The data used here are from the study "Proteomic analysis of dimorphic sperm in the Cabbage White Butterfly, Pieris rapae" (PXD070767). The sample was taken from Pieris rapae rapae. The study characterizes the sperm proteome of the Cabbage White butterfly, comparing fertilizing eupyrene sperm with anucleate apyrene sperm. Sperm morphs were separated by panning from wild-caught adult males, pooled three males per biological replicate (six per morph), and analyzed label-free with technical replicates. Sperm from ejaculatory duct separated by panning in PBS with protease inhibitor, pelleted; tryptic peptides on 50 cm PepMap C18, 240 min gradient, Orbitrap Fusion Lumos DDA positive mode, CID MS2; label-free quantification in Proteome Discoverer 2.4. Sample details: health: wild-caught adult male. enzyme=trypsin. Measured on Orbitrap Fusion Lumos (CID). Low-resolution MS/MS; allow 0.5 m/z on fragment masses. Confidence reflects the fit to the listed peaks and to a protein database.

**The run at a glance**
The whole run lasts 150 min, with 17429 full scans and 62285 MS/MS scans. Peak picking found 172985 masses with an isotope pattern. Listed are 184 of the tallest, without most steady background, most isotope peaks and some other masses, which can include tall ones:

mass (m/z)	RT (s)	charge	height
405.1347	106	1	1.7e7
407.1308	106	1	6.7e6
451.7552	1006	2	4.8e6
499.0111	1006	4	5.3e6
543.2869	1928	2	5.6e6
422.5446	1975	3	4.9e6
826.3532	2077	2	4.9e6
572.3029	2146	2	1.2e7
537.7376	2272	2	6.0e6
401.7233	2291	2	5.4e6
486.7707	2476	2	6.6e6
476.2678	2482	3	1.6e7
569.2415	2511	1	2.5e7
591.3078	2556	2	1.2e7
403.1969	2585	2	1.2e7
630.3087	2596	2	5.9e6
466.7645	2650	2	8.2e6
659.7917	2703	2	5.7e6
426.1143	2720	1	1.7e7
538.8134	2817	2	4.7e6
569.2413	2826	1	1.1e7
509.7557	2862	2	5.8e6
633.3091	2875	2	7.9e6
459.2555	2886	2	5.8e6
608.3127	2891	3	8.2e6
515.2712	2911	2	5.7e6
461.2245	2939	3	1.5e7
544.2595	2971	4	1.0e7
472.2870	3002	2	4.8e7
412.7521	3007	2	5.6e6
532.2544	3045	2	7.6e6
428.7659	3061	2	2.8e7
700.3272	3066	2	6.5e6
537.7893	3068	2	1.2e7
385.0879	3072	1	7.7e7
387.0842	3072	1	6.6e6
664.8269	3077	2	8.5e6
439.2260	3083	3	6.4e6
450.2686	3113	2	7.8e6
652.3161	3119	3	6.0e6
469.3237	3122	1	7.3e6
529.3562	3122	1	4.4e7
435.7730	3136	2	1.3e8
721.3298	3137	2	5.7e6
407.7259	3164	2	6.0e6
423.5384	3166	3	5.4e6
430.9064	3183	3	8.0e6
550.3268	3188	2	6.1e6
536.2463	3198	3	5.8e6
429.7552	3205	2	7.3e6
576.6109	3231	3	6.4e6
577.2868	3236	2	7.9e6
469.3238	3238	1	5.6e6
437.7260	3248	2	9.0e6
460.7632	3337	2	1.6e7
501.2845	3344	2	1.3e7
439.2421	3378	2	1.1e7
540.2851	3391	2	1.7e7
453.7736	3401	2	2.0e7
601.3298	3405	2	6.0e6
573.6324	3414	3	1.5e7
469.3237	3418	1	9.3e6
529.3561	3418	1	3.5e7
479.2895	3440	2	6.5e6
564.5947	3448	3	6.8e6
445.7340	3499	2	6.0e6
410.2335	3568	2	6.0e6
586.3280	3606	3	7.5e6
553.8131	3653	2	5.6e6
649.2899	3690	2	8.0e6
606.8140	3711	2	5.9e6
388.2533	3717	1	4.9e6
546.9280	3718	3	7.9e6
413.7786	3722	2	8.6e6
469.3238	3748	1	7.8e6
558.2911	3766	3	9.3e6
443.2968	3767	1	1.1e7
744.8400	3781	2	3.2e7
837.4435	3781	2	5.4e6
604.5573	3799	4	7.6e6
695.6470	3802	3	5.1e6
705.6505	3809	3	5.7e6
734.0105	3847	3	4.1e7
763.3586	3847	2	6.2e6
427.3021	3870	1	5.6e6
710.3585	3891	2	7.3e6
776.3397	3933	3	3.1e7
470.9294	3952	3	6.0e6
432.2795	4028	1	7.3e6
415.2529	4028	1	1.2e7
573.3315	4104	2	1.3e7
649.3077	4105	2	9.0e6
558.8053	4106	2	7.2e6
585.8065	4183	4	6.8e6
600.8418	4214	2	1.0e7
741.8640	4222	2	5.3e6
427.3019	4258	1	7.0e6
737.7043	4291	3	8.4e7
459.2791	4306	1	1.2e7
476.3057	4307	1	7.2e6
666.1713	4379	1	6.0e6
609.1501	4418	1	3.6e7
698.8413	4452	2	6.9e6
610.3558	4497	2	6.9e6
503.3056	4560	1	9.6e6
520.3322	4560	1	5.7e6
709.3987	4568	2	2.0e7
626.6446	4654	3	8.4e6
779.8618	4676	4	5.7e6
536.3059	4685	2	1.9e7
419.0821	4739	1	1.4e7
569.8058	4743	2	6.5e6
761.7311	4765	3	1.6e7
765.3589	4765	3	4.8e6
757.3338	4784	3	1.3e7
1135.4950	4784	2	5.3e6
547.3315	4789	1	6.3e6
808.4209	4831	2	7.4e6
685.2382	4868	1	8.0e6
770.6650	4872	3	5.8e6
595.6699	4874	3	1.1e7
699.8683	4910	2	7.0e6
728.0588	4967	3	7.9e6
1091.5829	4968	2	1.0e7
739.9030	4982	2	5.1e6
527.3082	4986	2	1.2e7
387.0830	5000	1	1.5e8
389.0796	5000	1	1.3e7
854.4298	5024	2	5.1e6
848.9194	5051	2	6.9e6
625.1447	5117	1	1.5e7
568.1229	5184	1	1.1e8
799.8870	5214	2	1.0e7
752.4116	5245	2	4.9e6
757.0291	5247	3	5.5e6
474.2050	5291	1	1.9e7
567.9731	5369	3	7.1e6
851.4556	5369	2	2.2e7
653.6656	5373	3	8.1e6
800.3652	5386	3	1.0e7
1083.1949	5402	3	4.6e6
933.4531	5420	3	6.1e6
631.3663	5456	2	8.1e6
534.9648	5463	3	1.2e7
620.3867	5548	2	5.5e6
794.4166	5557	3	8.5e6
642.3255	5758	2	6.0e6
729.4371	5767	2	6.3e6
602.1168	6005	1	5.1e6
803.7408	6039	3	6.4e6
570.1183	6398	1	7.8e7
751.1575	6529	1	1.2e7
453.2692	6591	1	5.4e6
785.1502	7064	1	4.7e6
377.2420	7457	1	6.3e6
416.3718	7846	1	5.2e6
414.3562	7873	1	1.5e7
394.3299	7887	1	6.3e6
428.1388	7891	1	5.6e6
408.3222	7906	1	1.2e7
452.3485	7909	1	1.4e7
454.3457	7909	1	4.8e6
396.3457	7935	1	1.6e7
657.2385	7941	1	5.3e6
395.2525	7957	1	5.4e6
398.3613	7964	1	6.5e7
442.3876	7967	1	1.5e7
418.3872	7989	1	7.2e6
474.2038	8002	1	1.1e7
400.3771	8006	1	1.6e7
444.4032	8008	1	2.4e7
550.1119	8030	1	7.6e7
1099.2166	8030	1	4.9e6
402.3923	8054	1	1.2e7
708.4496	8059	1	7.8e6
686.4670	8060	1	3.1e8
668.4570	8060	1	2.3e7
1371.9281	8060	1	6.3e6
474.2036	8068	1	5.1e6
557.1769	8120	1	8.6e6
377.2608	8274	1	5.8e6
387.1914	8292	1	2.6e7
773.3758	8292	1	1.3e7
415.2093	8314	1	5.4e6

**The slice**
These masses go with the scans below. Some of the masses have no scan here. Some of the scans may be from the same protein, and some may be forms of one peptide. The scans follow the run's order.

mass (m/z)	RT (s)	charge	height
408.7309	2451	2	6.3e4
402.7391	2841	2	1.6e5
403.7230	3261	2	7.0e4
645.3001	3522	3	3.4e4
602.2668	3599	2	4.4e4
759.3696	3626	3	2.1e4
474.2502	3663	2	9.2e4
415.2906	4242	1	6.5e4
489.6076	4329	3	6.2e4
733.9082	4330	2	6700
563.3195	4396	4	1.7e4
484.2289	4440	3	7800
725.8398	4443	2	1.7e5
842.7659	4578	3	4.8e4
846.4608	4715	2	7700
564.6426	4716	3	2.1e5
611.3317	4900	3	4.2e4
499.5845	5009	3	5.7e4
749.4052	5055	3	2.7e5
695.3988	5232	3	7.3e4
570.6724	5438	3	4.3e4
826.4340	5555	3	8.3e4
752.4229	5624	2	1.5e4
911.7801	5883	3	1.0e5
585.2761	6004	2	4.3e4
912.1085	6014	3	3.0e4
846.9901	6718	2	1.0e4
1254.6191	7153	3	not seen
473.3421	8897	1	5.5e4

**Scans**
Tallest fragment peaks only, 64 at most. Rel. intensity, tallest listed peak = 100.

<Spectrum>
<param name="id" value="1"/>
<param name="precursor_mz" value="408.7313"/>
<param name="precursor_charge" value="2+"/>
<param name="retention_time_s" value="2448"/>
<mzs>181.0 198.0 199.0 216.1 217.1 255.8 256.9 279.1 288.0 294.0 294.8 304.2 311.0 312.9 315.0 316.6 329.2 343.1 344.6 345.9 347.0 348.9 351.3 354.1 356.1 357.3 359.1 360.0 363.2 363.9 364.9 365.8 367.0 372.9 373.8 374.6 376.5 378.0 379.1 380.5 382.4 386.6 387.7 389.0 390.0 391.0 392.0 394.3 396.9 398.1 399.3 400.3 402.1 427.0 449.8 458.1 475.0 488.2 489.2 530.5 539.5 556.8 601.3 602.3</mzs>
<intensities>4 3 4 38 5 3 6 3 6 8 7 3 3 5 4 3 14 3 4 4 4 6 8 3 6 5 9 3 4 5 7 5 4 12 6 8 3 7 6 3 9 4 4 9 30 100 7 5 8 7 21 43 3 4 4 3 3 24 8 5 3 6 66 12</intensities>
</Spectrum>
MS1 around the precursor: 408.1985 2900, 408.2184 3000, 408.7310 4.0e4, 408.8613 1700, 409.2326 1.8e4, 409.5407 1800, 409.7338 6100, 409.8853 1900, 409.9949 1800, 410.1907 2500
Match: SQLEALR
Probability: 0.35
Other possibilities: SQIEALR (0.35); something unlisted (0.30)
These differ only by I and L, which have the same mass.
Fragment assignments, taking the likeliest candidate:
198.0	b2-H2O
199.0	b2-NH3
216.1	b2
329.2	b3
359.1	y3
458.1	b4
488.2	y4
489.2	y4 iso1
601.3	y5
602.3	y5 iso1

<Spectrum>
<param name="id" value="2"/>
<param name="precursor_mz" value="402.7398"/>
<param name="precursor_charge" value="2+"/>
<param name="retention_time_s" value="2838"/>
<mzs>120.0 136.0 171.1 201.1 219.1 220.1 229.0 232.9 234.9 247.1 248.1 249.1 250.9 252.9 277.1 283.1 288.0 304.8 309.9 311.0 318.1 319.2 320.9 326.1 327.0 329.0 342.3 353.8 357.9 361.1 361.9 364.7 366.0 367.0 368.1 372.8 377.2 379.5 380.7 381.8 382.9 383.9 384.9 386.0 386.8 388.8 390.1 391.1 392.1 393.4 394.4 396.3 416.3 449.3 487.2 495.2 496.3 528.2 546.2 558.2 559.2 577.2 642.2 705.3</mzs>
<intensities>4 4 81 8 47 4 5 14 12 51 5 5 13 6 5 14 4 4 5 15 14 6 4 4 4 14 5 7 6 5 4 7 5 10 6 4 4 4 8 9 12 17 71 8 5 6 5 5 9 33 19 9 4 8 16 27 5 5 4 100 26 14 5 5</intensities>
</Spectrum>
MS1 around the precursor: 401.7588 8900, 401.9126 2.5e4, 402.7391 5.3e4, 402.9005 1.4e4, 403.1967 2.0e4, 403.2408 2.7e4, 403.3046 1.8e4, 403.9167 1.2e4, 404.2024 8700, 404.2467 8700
Match: VFAAQIR
Probability: 0.95
Fragment assignments:
120.0	immonium F
219.1	a2
229.0	b2-H2O
247.1	b2
288.0	y2
318.1	b3
393.4	precursor-H2O++
416.3	y3
487.2	y4
558.2	y5
559.2	y5 iso1
705.3	y6

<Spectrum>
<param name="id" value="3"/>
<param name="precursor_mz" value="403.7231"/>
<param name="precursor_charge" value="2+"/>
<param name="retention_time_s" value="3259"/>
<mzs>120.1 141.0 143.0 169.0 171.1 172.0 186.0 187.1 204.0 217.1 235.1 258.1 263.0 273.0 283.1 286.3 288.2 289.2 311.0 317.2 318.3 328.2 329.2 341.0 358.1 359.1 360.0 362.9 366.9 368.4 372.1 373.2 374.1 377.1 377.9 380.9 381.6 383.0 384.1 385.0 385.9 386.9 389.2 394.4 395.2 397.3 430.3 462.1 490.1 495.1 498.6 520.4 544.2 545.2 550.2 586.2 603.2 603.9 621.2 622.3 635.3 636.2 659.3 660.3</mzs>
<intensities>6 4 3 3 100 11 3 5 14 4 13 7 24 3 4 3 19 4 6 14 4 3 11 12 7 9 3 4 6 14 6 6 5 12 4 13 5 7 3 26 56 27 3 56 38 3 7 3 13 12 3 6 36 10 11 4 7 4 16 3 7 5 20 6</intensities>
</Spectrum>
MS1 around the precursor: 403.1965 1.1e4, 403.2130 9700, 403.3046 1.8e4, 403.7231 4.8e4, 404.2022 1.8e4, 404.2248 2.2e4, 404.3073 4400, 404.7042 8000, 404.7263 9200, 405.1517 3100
Match: FDNILGK
Probability: 0.99
Fragment assignments:
186.0	y2-H2O
204.0	y2
235.1	a2
263.0	b2
317.2	y3
359.1	b3-H2O
377.1	b3
377.9	b3 iso1
394.4	precursor-H2O++
430.3	y4
490.1	b4
544.2	y5
545.2	y5 iso1
586.2	b5-NH3
603.2	b5
659.3	y6
660.3	b6

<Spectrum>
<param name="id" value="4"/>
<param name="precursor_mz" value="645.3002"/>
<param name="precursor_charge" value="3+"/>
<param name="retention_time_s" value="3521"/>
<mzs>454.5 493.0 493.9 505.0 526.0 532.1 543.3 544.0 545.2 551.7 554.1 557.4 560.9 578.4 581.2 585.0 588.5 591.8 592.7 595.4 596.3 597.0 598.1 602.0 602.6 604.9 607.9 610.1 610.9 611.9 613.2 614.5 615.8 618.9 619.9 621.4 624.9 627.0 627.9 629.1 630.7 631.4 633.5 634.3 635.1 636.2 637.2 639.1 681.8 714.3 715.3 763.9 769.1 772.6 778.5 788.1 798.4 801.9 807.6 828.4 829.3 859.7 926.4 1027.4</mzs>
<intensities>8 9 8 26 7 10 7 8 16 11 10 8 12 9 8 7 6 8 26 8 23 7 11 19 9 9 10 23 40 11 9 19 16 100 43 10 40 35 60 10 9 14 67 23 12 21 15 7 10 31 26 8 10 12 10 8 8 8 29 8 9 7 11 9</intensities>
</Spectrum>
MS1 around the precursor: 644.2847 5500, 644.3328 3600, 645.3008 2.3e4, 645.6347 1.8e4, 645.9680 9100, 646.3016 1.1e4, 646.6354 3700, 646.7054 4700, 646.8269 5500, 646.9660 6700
Match: C[+57.0215]C[+57.0215]AYTNHTVLPEALER
Probability: 0.90
Fragment assignments:
505.0	b8++
610.9	b10++
714.3	y6
926.4	y8

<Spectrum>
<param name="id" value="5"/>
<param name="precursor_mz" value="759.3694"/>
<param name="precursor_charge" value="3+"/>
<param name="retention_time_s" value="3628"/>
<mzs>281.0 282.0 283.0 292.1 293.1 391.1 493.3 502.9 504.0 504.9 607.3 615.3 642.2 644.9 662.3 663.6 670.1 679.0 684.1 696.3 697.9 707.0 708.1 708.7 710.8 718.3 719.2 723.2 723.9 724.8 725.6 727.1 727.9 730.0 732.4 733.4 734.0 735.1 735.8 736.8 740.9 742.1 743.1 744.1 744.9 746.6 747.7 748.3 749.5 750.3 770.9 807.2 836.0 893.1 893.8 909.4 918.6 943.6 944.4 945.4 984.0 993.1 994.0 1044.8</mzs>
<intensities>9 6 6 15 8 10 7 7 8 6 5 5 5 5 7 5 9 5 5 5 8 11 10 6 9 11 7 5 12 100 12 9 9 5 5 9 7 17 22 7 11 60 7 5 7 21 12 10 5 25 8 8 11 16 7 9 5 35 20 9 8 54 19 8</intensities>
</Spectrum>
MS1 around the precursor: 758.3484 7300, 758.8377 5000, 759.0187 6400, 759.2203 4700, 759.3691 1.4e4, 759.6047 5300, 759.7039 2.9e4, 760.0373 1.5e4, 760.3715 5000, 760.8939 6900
Match: YQVTDEAPTGTC[+57.0215]AVLVTGTHR
Probability: 0.90
Fragment assignments:
292.1	b2
391.1	b3
607.3	b5
670.1	y6
697.9	b13++
718.3	b6-H2O
735.8	y14++
770.9	y15++
807.2	b7
893.1	y17++
943.6	y18++
993.1	y19++

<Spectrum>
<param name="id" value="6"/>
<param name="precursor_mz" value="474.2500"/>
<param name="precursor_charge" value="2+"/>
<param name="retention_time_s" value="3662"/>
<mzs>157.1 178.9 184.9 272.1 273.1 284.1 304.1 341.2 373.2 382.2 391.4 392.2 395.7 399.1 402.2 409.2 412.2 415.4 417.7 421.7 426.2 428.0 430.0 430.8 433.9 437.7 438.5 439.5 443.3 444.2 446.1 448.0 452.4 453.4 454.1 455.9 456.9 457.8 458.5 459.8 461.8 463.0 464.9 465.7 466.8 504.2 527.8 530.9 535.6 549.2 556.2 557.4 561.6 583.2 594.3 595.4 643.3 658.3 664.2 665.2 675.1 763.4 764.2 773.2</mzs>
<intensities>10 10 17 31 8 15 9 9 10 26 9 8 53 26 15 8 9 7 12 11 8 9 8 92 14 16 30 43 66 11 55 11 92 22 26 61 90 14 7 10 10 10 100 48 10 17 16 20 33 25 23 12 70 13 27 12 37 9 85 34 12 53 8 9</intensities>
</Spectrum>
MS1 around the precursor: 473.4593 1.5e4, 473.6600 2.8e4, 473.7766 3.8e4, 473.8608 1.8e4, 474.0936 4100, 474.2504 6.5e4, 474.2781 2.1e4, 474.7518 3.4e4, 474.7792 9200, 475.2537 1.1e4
Match: SPVDFNLR
Probability: 0.99
Fragment assignments:
157.1	a2 or y1-H2O
184.9	b2
284.1	b3
399.1	b4
402.2	y3
430.8	y7++
464.9	precursor-H2O++
549.2	y4
664.2	y5
665.2	y5 iso1
763.4	y6
764.2	y6 iso1
773.2	b7

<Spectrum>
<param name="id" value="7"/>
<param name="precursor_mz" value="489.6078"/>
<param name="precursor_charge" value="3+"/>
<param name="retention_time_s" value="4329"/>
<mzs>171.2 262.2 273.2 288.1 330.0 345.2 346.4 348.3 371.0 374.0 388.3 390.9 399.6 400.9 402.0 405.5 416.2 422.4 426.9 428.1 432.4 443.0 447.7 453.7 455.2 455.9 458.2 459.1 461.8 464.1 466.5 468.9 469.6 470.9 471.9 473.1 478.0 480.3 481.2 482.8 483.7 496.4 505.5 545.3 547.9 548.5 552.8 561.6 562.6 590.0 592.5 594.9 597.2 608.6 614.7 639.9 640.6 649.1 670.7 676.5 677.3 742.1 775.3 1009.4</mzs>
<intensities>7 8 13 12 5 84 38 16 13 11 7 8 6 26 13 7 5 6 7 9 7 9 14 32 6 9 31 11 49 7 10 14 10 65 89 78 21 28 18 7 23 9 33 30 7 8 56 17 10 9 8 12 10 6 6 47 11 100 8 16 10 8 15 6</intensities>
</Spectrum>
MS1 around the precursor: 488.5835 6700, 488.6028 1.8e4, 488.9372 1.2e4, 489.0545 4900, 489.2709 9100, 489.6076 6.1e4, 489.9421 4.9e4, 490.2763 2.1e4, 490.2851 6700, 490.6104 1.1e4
Match: AVLDHAPAFSIGLR
Probability: 0.99
Fragment assignments:
171.2	b2
273.2	y5++
288.1	y2
345.2	y3
388.3	b8++
458.2	y4
459.1	y4 iso1
461.8	b9++
466.5	y9++
483.7	precursor-H2O+++
496.4	b10-H2O++
505.5	b10++
545.3	y5
552.8	b11-H2O++
561.6	b11++
592.5	y11++
649.1	y12++
775.3	b8
1009.4	b10

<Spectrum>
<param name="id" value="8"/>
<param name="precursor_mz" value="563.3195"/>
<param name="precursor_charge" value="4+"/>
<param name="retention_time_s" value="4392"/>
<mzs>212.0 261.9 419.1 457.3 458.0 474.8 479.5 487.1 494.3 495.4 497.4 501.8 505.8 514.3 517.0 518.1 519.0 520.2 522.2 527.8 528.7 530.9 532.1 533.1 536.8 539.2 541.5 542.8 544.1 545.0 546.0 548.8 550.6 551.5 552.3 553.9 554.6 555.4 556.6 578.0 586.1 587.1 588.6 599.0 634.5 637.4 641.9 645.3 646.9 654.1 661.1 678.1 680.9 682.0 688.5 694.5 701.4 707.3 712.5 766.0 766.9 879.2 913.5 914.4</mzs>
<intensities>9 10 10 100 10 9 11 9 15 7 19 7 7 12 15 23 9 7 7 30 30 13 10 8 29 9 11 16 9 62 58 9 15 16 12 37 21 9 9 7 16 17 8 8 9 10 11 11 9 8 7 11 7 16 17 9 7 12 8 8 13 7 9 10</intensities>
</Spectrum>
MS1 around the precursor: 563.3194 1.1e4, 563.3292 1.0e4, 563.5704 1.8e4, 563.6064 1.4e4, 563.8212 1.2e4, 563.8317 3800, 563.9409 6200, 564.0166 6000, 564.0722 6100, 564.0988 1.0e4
Match: AIKDHLEANPALEQLLPHIK
Probability: 0.95
Fragment assignments:
494.3	y4
495.4	y4 iso1
545.0	b10++
637.4	b12++
766.0	b14++
879.2	b16++

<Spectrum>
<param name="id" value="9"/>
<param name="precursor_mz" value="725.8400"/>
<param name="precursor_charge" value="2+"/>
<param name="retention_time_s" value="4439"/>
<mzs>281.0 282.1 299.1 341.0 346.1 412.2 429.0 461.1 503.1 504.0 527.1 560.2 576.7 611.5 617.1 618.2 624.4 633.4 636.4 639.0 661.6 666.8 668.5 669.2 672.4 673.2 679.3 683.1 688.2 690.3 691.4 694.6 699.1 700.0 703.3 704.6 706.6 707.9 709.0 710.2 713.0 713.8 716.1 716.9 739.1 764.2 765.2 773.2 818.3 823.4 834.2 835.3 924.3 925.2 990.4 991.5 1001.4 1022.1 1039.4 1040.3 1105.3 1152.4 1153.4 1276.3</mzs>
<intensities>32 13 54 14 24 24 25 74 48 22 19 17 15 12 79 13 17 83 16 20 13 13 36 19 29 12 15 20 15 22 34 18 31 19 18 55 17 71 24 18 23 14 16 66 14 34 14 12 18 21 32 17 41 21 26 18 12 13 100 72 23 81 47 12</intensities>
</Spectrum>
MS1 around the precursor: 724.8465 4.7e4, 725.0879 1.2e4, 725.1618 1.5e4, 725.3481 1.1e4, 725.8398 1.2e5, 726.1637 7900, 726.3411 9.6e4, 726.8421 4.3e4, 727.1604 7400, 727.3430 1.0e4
Match: NALLDC[+57.0215]FGVDGNR
Probability: 0.99
Fragment assignments:
299.1	b3
346.1	y3
412.2	b4
461.1	y4
527.1	b5
560.2	y5
576.7	y10++
617.1	y6
618.2	y6 iso1
633.4	y11++
716.9	precursor-H2O++
764.2	y7
765.2	y7 iso1
834.2	b7
835.3	b7 iso1
924.3	y8
925.2	y8 iso1
990.4	b9
991.5	b9 iso1
1039.4	y9
1040.3	y9 iso1
1105.3	b10
1152.4	y10
1153.4	y10 iso1
1276.3	b12

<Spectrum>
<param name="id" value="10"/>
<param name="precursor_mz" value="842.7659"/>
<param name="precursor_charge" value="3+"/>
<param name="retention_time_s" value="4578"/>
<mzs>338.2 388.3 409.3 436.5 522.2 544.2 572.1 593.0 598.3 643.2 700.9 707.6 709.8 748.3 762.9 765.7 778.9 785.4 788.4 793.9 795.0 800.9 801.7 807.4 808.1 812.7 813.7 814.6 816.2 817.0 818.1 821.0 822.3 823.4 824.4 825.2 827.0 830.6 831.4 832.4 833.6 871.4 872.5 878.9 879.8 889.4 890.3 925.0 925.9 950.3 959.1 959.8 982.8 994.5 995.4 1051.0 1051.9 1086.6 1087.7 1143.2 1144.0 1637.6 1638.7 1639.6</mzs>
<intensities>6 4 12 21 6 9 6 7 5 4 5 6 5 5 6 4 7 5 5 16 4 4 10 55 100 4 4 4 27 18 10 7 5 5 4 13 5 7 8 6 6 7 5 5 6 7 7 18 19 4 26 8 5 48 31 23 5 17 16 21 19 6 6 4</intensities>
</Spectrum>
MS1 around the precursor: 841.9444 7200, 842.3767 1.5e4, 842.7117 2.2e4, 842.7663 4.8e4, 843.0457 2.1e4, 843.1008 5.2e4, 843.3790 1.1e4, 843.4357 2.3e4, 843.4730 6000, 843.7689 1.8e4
Match: QIIALAC[+57.0215]AVGDTVNNDPDVGDKLK
Probability: 0.90
Fragment assignments:
338.2	b3-NH3
388.3	y3
409.3	b4-NH3
436.5	y8++
598.3	b12-H2O++
765.7	y14++
793.9	y15++
871.4	y8
878.9	y17++
925.9	b18-H2O++ or b18-NH3++
959.1	y18++
994.5	y19++
1051.0	y20++
1086.6	y21++
1143.2	y22++

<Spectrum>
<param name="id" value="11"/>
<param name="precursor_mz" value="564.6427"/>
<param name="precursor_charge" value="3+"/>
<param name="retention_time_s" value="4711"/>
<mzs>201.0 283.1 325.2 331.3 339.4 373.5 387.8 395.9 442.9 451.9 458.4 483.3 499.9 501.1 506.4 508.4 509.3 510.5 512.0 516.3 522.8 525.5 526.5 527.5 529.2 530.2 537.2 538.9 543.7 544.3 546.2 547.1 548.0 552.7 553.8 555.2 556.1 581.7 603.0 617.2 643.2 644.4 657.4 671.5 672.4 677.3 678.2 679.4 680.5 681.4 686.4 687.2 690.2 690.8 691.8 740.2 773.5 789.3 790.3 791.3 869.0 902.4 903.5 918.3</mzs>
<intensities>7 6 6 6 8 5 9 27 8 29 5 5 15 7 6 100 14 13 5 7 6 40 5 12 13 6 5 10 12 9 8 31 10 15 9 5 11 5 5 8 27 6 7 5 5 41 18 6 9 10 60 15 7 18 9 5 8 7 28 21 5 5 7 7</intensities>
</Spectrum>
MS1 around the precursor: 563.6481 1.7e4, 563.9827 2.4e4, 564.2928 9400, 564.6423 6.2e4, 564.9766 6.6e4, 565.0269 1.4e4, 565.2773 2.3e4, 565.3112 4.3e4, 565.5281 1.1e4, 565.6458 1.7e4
Match: LLHTVLPQFYEGFK
Probability: 0.99
Fragment assignments:
387.8	b7++
395.9	y6++
451.9	b8++
508.4	y8++
525.5	b9++
546.2	b5-H2O
643.2	y5
671.5	b11++
677.3	b6
678.2	b6 iso1
690.8	b12-H2O++
773.5	b13++
790.3	y6
902.4	b8
918.3	y7

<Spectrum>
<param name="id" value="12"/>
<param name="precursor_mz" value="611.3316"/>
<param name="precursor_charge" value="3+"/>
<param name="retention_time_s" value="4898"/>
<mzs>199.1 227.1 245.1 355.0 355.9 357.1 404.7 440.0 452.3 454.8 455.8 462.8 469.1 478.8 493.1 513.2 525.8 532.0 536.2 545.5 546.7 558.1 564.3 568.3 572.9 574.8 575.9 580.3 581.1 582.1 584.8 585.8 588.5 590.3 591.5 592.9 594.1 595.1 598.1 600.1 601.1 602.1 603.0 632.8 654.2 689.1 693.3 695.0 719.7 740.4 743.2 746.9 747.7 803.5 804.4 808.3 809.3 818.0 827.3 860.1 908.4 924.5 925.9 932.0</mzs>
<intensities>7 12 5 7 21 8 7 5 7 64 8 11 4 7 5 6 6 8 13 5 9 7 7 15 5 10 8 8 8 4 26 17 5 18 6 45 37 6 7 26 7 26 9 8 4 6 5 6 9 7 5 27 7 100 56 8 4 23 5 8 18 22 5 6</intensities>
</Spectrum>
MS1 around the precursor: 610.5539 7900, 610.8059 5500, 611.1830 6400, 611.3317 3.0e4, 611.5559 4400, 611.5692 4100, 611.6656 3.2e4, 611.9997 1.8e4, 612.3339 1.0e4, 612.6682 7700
Match: ILIDIEKVPYDEAWK
Probability: 0.50
Other possibilities: ILLDIEKVPYDEAWK (0.50)
These differ only by I and L, which have the same mass.
Fragment assignments, taking the likeliest candidate:
199.1	a2
227.1	b2
454.8	y7++
462.8	b8++
536.2	y13+++
568.3	y9++ or b5
592.9	b10++
632.8	y10++
746.9	y12++
803.5	y13++
860.1	y14++
908.4	y7
924.5	b8

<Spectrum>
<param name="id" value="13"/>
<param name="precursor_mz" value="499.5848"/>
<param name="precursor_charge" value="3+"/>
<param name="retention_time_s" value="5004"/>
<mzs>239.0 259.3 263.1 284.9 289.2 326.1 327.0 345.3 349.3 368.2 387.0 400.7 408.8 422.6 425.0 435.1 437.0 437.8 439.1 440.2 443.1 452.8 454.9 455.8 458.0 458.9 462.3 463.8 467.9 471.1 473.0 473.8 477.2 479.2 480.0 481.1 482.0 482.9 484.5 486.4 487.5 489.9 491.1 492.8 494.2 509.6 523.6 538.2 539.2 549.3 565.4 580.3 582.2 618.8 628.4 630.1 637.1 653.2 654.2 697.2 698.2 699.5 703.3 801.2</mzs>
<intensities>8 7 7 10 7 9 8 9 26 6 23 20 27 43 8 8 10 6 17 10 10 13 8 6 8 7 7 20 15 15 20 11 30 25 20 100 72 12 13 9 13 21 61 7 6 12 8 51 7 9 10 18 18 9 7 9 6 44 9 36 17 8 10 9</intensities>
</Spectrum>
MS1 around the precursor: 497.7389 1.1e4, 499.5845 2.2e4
Match: FLHLADFDDYIK
Probability: 0.75
Other possibilities: something unlisted (0.25)
Fragment assignments:
349.3	b6++
400.7	y6++
422.6	b7++
458.0	y7++
538.2	y4
539.2	y4 iso1
582.2	b5
618.8	y10++
653.2	y5
654.2	y5 iso1
697.2	b6
698.2	b6 iso1

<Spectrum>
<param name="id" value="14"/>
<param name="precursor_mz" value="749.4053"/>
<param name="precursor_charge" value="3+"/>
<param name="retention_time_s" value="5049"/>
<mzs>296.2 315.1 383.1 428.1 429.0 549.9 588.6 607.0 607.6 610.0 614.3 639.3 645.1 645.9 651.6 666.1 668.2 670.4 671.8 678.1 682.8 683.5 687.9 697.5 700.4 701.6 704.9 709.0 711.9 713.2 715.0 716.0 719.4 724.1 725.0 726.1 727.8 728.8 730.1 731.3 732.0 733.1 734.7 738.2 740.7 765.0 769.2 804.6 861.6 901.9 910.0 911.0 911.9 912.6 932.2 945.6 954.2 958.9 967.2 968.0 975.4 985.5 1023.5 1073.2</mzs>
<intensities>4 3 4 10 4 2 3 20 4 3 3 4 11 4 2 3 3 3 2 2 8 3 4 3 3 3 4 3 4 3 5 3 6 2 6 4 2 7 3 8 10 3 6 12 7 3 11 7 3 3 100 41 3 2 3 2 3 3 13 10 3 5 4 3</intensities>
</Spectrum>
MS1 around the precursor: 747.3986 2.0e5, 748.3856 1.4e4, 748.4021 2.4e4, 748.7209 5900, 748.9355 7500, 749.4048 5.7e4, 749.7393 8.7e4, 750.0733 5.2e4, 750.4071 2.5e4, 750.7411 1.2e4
Match: ISLNPNANNPIIFIDGGIHAR
Probability: 0.99
Fragment assignments:
383.1	y3
428.1	b4
429.0	b4 iso1
549.9	y10++
645.1	y18+++
769.2	y14++
910.0	y17++
967.2	y18++
985.5	y9
1023.5	y19++

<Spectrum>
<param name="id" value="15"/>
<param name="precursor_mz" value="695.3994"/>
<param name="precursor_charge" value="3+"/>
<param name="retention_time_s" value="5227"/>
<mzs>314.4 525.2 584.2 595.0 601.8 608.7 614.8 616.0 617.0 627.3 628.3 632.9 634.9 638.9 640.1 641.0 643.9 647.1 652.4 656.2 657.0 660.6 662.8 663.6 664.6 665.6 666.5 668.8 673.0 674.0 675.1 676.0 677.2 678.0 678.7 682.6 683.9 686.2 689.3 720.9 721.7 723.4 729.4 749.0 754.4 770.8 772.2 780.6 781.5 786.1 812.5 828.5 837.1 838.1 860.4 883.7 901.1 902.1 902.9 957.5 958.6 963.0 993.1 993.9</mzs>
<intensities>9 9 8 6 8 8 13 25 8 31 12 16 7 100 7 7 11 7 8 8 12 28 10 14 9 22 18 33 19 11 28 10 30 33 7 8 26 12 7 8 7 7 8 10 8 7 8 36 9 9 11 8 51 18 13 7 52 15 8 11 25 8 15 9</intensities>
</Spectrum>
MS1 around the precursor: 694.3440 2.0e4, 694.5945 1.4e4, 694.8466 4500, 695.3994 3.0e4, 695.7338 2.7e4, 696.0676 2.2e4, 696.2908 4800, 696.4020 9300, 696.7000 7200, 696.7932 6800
Match: VAIQLNDTHPALAIPELLR
Probability: 0.99
Fragment assignments:
314.4	y5++
525.2	b5
627.3	y5
628.3	y5 iso1
638.9	y17+++
673.0	b13++
729.4	b14++
754.4	b7
780.6	y14++
837.1	y15++
901.1	y16++
957.5	y17++
993.1	y18++

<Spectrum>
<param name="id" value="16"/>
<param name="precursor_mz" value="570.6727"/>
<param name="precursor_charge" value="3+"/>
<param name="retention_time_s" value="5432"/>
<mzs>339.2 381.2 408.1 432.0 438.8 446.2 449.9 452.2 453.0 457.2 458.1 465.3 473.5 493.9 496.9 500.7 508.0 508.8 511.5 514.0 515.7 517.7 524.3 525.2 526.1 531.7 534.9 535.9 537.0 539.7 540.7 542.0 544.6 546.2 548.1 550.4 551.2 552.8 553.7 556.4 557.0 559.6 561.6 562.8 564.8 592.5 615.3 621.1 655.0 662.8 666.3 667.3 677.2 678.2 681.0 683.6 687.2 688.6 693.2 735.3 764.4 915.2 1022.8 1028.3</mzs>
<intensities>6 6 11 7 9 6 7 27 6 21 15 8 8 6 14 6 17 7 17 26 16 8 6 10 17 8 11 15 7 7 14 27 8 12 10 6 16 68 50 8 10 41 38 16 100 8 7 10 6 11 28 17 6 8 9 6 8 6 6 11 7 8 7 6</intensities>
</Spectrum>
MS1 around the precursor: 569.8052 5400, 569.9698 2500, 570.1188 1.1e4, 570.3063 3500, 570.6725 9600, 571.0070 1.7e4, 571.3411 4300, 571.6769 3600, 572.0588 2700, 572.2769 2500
Match: QLLNILHVITIYNR
Probability: 0.90
Fragment assignments:
452.2	y3
514.0	b9-H2O++
621.1	b11-H2O++ or y10++
666.3	y5
735.3	y12++

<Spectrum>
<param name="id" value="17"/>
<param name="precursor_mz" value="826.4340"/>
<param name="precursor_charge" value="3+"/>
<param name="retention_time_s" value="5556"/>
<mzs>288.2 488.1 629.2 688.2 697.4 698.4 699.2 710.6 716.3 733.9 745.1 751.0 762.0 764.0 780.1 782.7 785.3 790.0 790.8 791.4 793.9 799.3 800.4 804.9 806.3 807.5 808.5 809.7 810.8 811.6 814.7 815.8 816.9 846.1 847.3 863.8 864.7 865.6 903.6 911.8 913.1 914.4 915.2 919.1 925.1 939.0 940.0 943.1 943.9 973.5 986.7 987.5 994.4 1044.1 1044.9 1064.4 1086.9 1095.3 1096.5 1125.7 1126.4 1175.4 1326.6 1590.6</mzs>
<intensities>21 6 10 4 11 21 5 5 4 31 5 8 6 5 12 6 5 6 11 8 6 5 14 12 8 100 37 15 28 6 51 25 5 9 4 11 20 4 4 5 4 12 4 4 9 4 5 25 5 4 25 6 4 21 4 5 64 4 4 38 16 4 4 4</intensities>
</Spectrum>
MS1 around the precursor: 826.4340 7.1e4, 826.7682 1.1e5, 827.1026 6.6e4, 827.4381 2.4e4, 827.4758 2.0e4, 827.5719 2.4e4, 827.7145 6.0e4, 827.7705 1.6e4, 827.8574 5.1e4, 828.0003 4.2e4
Match: QVYDSGTIFAPSILDIKPEDLR
Probability: 0.99
Fragment assignments:
288.2	y2
629.2	y5
698.4	y12++
733.9	y13++
807.5	y14++
847.3	b8-NH3
863.8	y15++
914.4	y16++
925.1	b17++
943.1	y17++
973.5	b18++
986.7	y18++
994.4	b9-NH3
1044.1	y19++
1086.9	b20-H2O++ or b20-NH3++
1125.7	y20++
1175.4	y21++

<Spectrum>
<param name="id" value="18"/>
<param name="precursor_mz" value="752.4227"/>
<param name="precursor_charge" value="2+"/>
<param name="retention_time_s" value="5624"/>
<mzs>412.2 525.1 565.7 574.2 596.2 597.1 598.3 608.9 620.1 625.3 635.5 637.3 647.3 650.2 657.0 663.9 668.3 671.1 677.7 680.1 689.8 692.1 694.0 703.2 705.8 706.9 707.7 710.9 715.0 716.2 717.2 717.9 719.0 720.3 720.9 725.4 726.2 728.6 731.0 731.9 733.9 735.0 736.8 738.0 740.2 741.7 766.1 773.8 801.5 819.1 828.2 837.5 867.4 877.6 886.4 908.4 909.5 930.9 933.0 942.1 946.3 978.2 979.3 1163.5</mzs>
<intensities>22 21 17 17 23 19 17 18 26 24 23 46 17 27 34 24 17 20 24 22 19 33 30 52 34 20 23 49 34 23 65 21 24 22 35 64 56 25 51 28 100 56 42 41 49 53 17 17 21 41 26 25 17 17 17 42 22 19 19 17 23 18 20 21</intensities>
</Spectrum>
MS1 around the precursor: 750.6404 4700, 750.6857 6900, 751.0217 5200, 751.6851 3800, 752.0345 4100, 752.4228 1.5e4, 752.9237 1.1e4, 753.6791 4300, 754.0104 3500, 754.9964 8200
Match: NLLAIAAVTDVEFK
Probability: 0.99
Fragment assignments:
412.2	b4
525.1	b5
596.2	b6
637.3	y5
650.2	b7-NH3
837.5	y7
867.4	b9
908.4	y8
909.5	y8 iso1
979.3	y9
1163.5	y11

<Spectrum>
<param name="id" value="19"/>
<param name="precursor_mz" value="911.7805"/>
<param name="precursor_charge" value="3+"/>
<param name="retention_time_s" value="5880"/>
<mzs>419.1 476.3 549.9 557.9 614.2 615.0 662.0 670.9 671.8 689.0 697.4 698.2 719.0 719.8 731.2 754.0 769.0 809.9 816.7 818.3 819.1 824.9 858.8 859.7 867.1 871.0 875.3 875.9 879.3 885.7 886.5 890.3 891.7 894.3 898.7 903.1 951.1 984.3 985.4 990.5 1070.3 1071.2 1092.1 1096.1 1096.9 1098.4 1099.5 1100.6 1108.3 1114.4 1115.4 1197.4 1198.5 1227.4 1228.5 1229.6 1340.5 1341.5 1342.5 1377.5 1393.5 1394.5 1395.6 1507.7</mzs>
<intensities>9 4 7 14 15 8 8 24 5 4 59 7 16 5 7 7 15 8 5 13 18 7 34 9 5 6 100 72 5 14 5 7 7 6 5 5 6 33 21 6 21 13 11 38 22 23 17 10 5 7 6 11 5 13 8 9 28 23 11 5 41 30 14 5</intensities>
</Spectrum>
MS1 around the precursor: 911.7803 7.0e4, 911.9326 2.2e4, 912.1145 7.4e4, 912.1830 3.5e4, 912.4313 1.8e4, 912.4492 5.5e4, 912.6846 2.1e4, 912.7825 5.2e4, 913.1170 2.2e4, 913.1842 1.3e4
Match: HELNGVDWYILPVVNPDGYEFTR
Probability: 0.99
Fragment assignments:
549.9	y9++
557.9	b9++
614.2	b10++
670.9	b11++
697.4	y12++
719.0	b12++
754.0	y13++
769.0	b13++
818.3	b14++
875.3	b15++
984.3	y8
985.4	y8 iso1
1092.1	y18++
1098.4	y9
1099.5	y9 iso1
1114.4	b9
1115.4	b9 iso1
1197.4	y10
1198.5	y10 iso1
1227.4	b10
1228.5	b10 iso1
1229.6	b21++
1340.5	b11
1341.5	b11 iso1
1393.5	y12
1394.5	y12 iso1

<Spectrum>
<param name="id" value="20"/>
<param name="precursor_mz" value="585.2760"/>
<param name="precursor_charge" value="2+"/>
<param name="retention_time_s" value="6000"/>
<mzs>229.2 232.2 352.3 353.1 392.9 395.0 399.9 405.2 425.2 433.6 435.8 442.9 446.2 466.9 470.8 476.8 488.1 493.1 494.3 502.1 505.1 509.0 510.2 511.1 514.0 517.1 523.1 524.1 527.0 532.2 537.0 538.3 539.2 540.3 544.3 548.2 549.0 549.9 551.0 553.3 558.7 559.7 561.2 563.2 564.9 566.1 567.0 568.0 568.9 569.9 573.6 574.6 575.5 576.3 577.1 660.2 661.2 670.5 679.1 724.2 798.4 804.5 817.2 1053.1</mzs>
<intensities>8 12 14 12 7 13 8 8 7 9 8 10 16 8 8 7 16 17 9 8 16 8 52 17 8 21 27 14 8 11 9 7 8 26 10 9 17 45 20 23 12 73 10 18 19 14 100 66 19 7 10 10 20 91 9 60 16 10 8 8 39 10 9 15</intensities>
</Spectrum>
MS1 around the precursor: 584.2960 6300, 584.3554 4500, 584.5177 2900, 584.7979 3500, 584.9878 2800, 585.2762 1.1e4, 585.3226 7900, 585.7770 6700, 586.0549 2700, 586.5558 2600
Match: AFNLDVDYNV
Probability: 0.98
Fragment assignments:
232.2	y2
395.0	y3
446.2	b4
493.1	y4-NH3
510.2	y4
511.1	y4 iso1
561.2	b5
576.3	precursor-H2O++
660.2	b6
661.2	b6 iso1
724.2	y6

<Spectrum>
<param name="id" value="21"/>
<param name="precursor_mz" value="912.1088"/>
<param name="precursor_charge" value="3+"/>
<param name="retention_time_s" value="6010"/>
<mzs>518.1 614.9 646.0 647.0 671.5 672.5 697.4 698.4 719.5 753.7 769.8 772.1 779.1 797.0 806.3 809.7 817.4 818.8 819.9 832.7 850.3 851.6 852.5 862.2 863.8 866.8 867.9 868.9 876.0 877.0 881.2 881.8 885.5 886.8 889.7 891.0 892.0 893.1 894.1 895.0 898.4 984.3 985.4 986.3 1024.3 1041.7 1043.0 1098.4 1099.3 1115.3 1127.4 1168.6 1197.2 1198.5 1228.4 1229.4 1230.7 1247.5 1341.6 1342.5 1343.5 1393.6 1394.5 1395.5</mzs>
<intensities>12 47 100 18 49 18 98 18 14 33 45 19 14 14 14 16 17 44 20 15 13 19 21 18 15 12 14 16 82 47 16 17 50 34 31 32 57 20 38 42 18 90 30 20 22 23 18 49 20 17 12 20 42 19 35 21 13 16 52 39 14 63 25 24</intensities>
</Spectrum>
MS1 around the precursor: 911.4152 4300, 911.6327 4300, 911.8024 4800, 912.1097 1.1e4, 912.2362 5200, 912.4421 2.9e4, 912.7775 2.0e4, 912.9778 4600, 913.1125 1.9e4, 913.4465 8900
Against scan 19, this peptide measures about 0.98 Da heavier. Shared peaks include that scan's y8, y9, y12, y12++ and y13++.
Match: HELN[+0.9840]GVDWYILPVVNPDGYEFTR
Probability: 0.75
Other possibilities: something unlisted (0.25)
Fragment assignments:
614.9	b10++
671.5	b11++
697.4	y12++
753.7	y13++
769.8	b13++
772.1	y6
818.8	b14++
866.8	b15-H2O++
876.0	b15++
892.0	y15++
984.3	y8
985.4	y8 iso1
1043.0	y17++
1098.4	y9
1099.3	y9 iso1
1115.3	b9
1228.4	b10
1229.4	b10 iso1
1341.6	b11
1342.5	b11 iso1
1393.6	y12
1394.5	y12 iso1

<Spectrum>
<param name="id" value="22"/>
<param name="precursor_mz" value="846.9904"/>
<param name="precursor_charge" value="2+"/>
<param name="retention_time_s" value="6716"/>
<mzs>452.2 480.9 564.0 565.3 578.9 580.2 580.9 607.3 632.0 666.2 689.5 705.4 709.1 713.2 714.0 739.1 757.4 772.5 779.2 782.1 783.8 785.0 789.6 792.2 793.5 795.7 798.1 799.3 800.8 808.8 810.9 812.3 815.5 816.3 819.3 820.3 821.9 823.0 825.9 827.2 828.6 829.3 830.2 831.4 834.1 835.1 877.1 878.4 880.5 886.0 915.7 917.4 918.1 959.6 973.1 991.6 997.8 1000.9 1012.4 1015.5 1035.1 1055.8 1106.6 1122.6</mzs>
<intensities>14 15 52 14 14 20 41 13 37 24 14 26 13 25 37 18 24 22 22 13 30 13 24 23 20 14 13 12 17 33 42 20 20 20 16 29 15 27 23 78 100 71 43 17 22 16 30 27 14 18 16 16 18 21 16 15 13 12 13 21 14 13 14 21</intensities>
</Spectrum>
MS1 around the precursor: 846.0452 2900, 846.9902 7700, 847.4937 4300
Match: [-17.0265]-QLLNILHVITIYNR
Probability: 0.90
Fragment assignments:
452.2	b4 or y3
565.3	y4 or b5
666.2	y5
779.2	y6
815.5	b7
878.4	y7
1015.5	y8

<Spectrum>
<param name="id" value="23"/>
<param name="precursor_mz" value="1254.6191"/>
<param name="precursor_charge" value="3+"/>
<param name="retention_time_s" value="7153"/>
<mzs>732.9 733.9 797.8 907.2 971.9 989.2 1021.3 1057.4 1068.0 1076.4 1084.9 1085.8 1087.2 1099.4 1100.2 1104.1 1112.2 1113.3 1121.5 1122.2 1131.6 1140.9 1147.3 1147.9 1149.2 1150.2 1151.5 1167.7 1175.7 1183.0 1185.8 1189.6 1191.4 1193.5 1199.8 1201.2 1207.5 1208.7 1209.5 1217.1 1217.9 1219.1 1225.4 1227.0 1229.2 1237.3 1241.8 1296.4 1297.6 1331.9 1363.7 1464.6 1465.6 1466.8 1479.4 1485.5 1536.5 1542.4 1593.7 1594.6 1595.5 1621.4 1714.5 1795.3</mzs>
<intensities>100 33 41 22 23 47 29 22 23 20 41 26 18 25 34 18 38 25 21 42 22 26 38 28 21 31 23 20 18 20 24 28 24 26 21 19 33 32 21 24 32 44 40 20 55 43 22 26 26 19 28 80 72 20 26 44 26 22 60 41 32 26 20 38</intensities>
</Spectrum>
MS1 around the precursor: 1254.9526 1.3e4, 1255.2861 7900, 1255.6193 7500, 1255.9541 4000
Match: AFAETNGLSFIETSALDSTNVEPAFQNILTEIYR
Probability: 0.90
Fragment assignments:
732.9	y12++
907.2	y7
1021.3	y8
1084.9	b21++
1112.2	y19++
1147.3	y20++
1151.5	b11
1191.4	y21++
1241.8	y22++
1296.4	y10
1297.6	y10 iso1
1363.7	b13-H2O
1464.6	y12
1465.6	y12 iso1
1536.5	y27++
1593.7	y13
1594.6	y13 iso1

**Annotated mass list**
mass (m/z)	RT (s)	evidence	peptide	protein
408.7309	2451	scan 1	SQLEALR (only a guess)	Carboxypeptidase B-like protein (A0A220K8N6), if the peptide is right
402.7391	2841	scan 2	VFAAQIR	Carboxypeptidase B-like protein (A0A220K8N6)
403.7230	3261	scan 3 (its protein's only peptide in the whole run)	FDNILGK	Ubiquitin conjugation factor E4 A (A0A9P0X956) (rests on one peptide)
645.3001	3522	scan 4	C[+57.0215]C[+57.0215]AYTNHTVLPEALER	Alpha-1,4 glucan phosphorylase (A0A9P0T3A1)
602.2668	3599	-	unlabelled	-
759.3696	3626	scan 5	YQVTDEAPTGTC[+57.0215]AVLVTGTHR	Adenosine kinase (A0A9P0TEZ6)
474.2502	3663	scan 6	SPVDFNLR	Alpha-1,4 glucan phosphorylase (A0A9P0T3A1)
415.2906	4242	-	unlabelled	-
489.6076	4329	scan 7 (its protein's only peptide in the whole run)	AVLDHAPAFSIGLR	Uncharacterized protein (A0A821X893) (rests on one peptide)
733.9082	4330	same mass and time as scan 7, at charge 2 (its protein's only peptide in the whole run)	AVLDHAPAFSIGLR	Uncharacterized protein (A0A821X893) (rests on one peptide)
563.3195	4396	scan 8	AIKDHLEANPALEQLLPHIK	60S acidic ribosomal protein P0 (A0A9P0SHF4)
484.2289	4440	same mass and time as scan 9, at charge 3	NALLDC[+57.0215]FGVDGNR	Carboxypeptidase B-like protein (A0A220K8N6)
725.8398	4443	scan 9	NALLDC[+57.0215]FGVDGNR	Carboxypeptidase B-like protein (A0A220K8N6)
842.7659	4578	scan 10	QIIALAC[+57.0215]AVGDTVNNDPDVGDKLK	Alpha-1,4 glucan phosphorylase (A0A9P0T3A1) (or a close relative)
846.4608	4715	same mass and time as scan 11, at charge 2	LLHTVLPQFYEGFK	Carboxypeptidase B-like protein (A0A220K8N6)
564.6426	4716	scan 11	LLHTVLPQFYEGFK	Carboxypeptidase B-like protein (A0A220K8N6)
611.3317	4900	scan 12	ILIDIEKVPYDEAWK (I or L uncertain)	Alpha-1,4 glucan phosphorylase (A0A9P0T3A1)
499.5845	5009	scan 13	FLHLADFDDYIK (uncertain)	Alpha-1,4 glucan phosphorylase (A0A9P0T3A1), if the peptide is right
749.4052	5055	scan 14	ISLNPNANNPIIFIDGGIHAR	Carboxypeptidase B-like protein (A0A220K8N6)
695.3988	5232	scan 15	VAIQLNDTHPALAIPELLR	Alpha-1,4 glucan phosphorylase (A0A9P0T3A1)
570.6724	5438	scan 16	QLLNILHVITIYNR	Alpha-1,4 glucan phosphorylase (A0A9P0T3A1)
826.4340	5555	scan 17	QVYDSGTIFAPSILDIKPEDLR	60S acidic ribosomal protein P0 (A0A9P0SHF4)
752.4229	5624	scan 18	NLLAIAAVTDVEFK	60S acidic ribosomal protein P0 (A0A9P0SHF4)
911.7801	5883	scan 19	HELNGVDWYILPVVNPDGYEFTR	Carboxypeptidase B-like protein (A0A220K8N6)
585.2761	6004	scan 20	AFNLDVDYNV	Carboxypeptidase B-like protein (A0A220K8N6)
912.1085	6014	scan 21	HELN[+0.9840]GVDWYILPVVNPDGYEFTR (uncertain)	Carboxypeptidase B-like protein (A0A220K8N6), if the peptide is right
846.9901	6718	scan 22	[-17.0265]-QLLNILHVITIYNR	Alpha-1,4 glucan phosphorylase (A0A9P0T3A1)
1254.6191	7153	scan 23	AFAETNGLSFIETSALDSTNVEPAFQNILTEIYR	Ras-related protein Rab-11A (A0A9P0X613)
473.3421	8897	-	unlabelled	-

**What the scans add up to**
- Scans 2, 9, 11, 14, 19 and 20: 6 peptides of Carboxypeptidase B-like protein (A0A220K8N6, Pieris rapae). These scans cover residues 161-181, 204-226, 241-253, 394-414 and 425-434 of its 434 residues. Scans 1 and 21 may belong here too.
- Scans 4, 6, 10, 12, 15, 16 and 22: 6 peptides of Alpha-1,4 glucan phosphorylase (PIBRA_LOCUS1574, A0A9P0T3A1, Pieris brassicae). These scans cover residues 248-255, 333-366, 371-386, 576-589 and 618-641 of its 841 residues. 1 of the peptides could also come from a close relative. Scan 13 may belong here too.
- Scans 8, 17 and 18: 3 peptides of 60S acidic ribosomal protein P0 (PIBRA_LOCUS446, A0A9P0SHF4, Pieris brassicae). These scans cover residues 64-83, 191-212 and 247-260 of its 315 residues.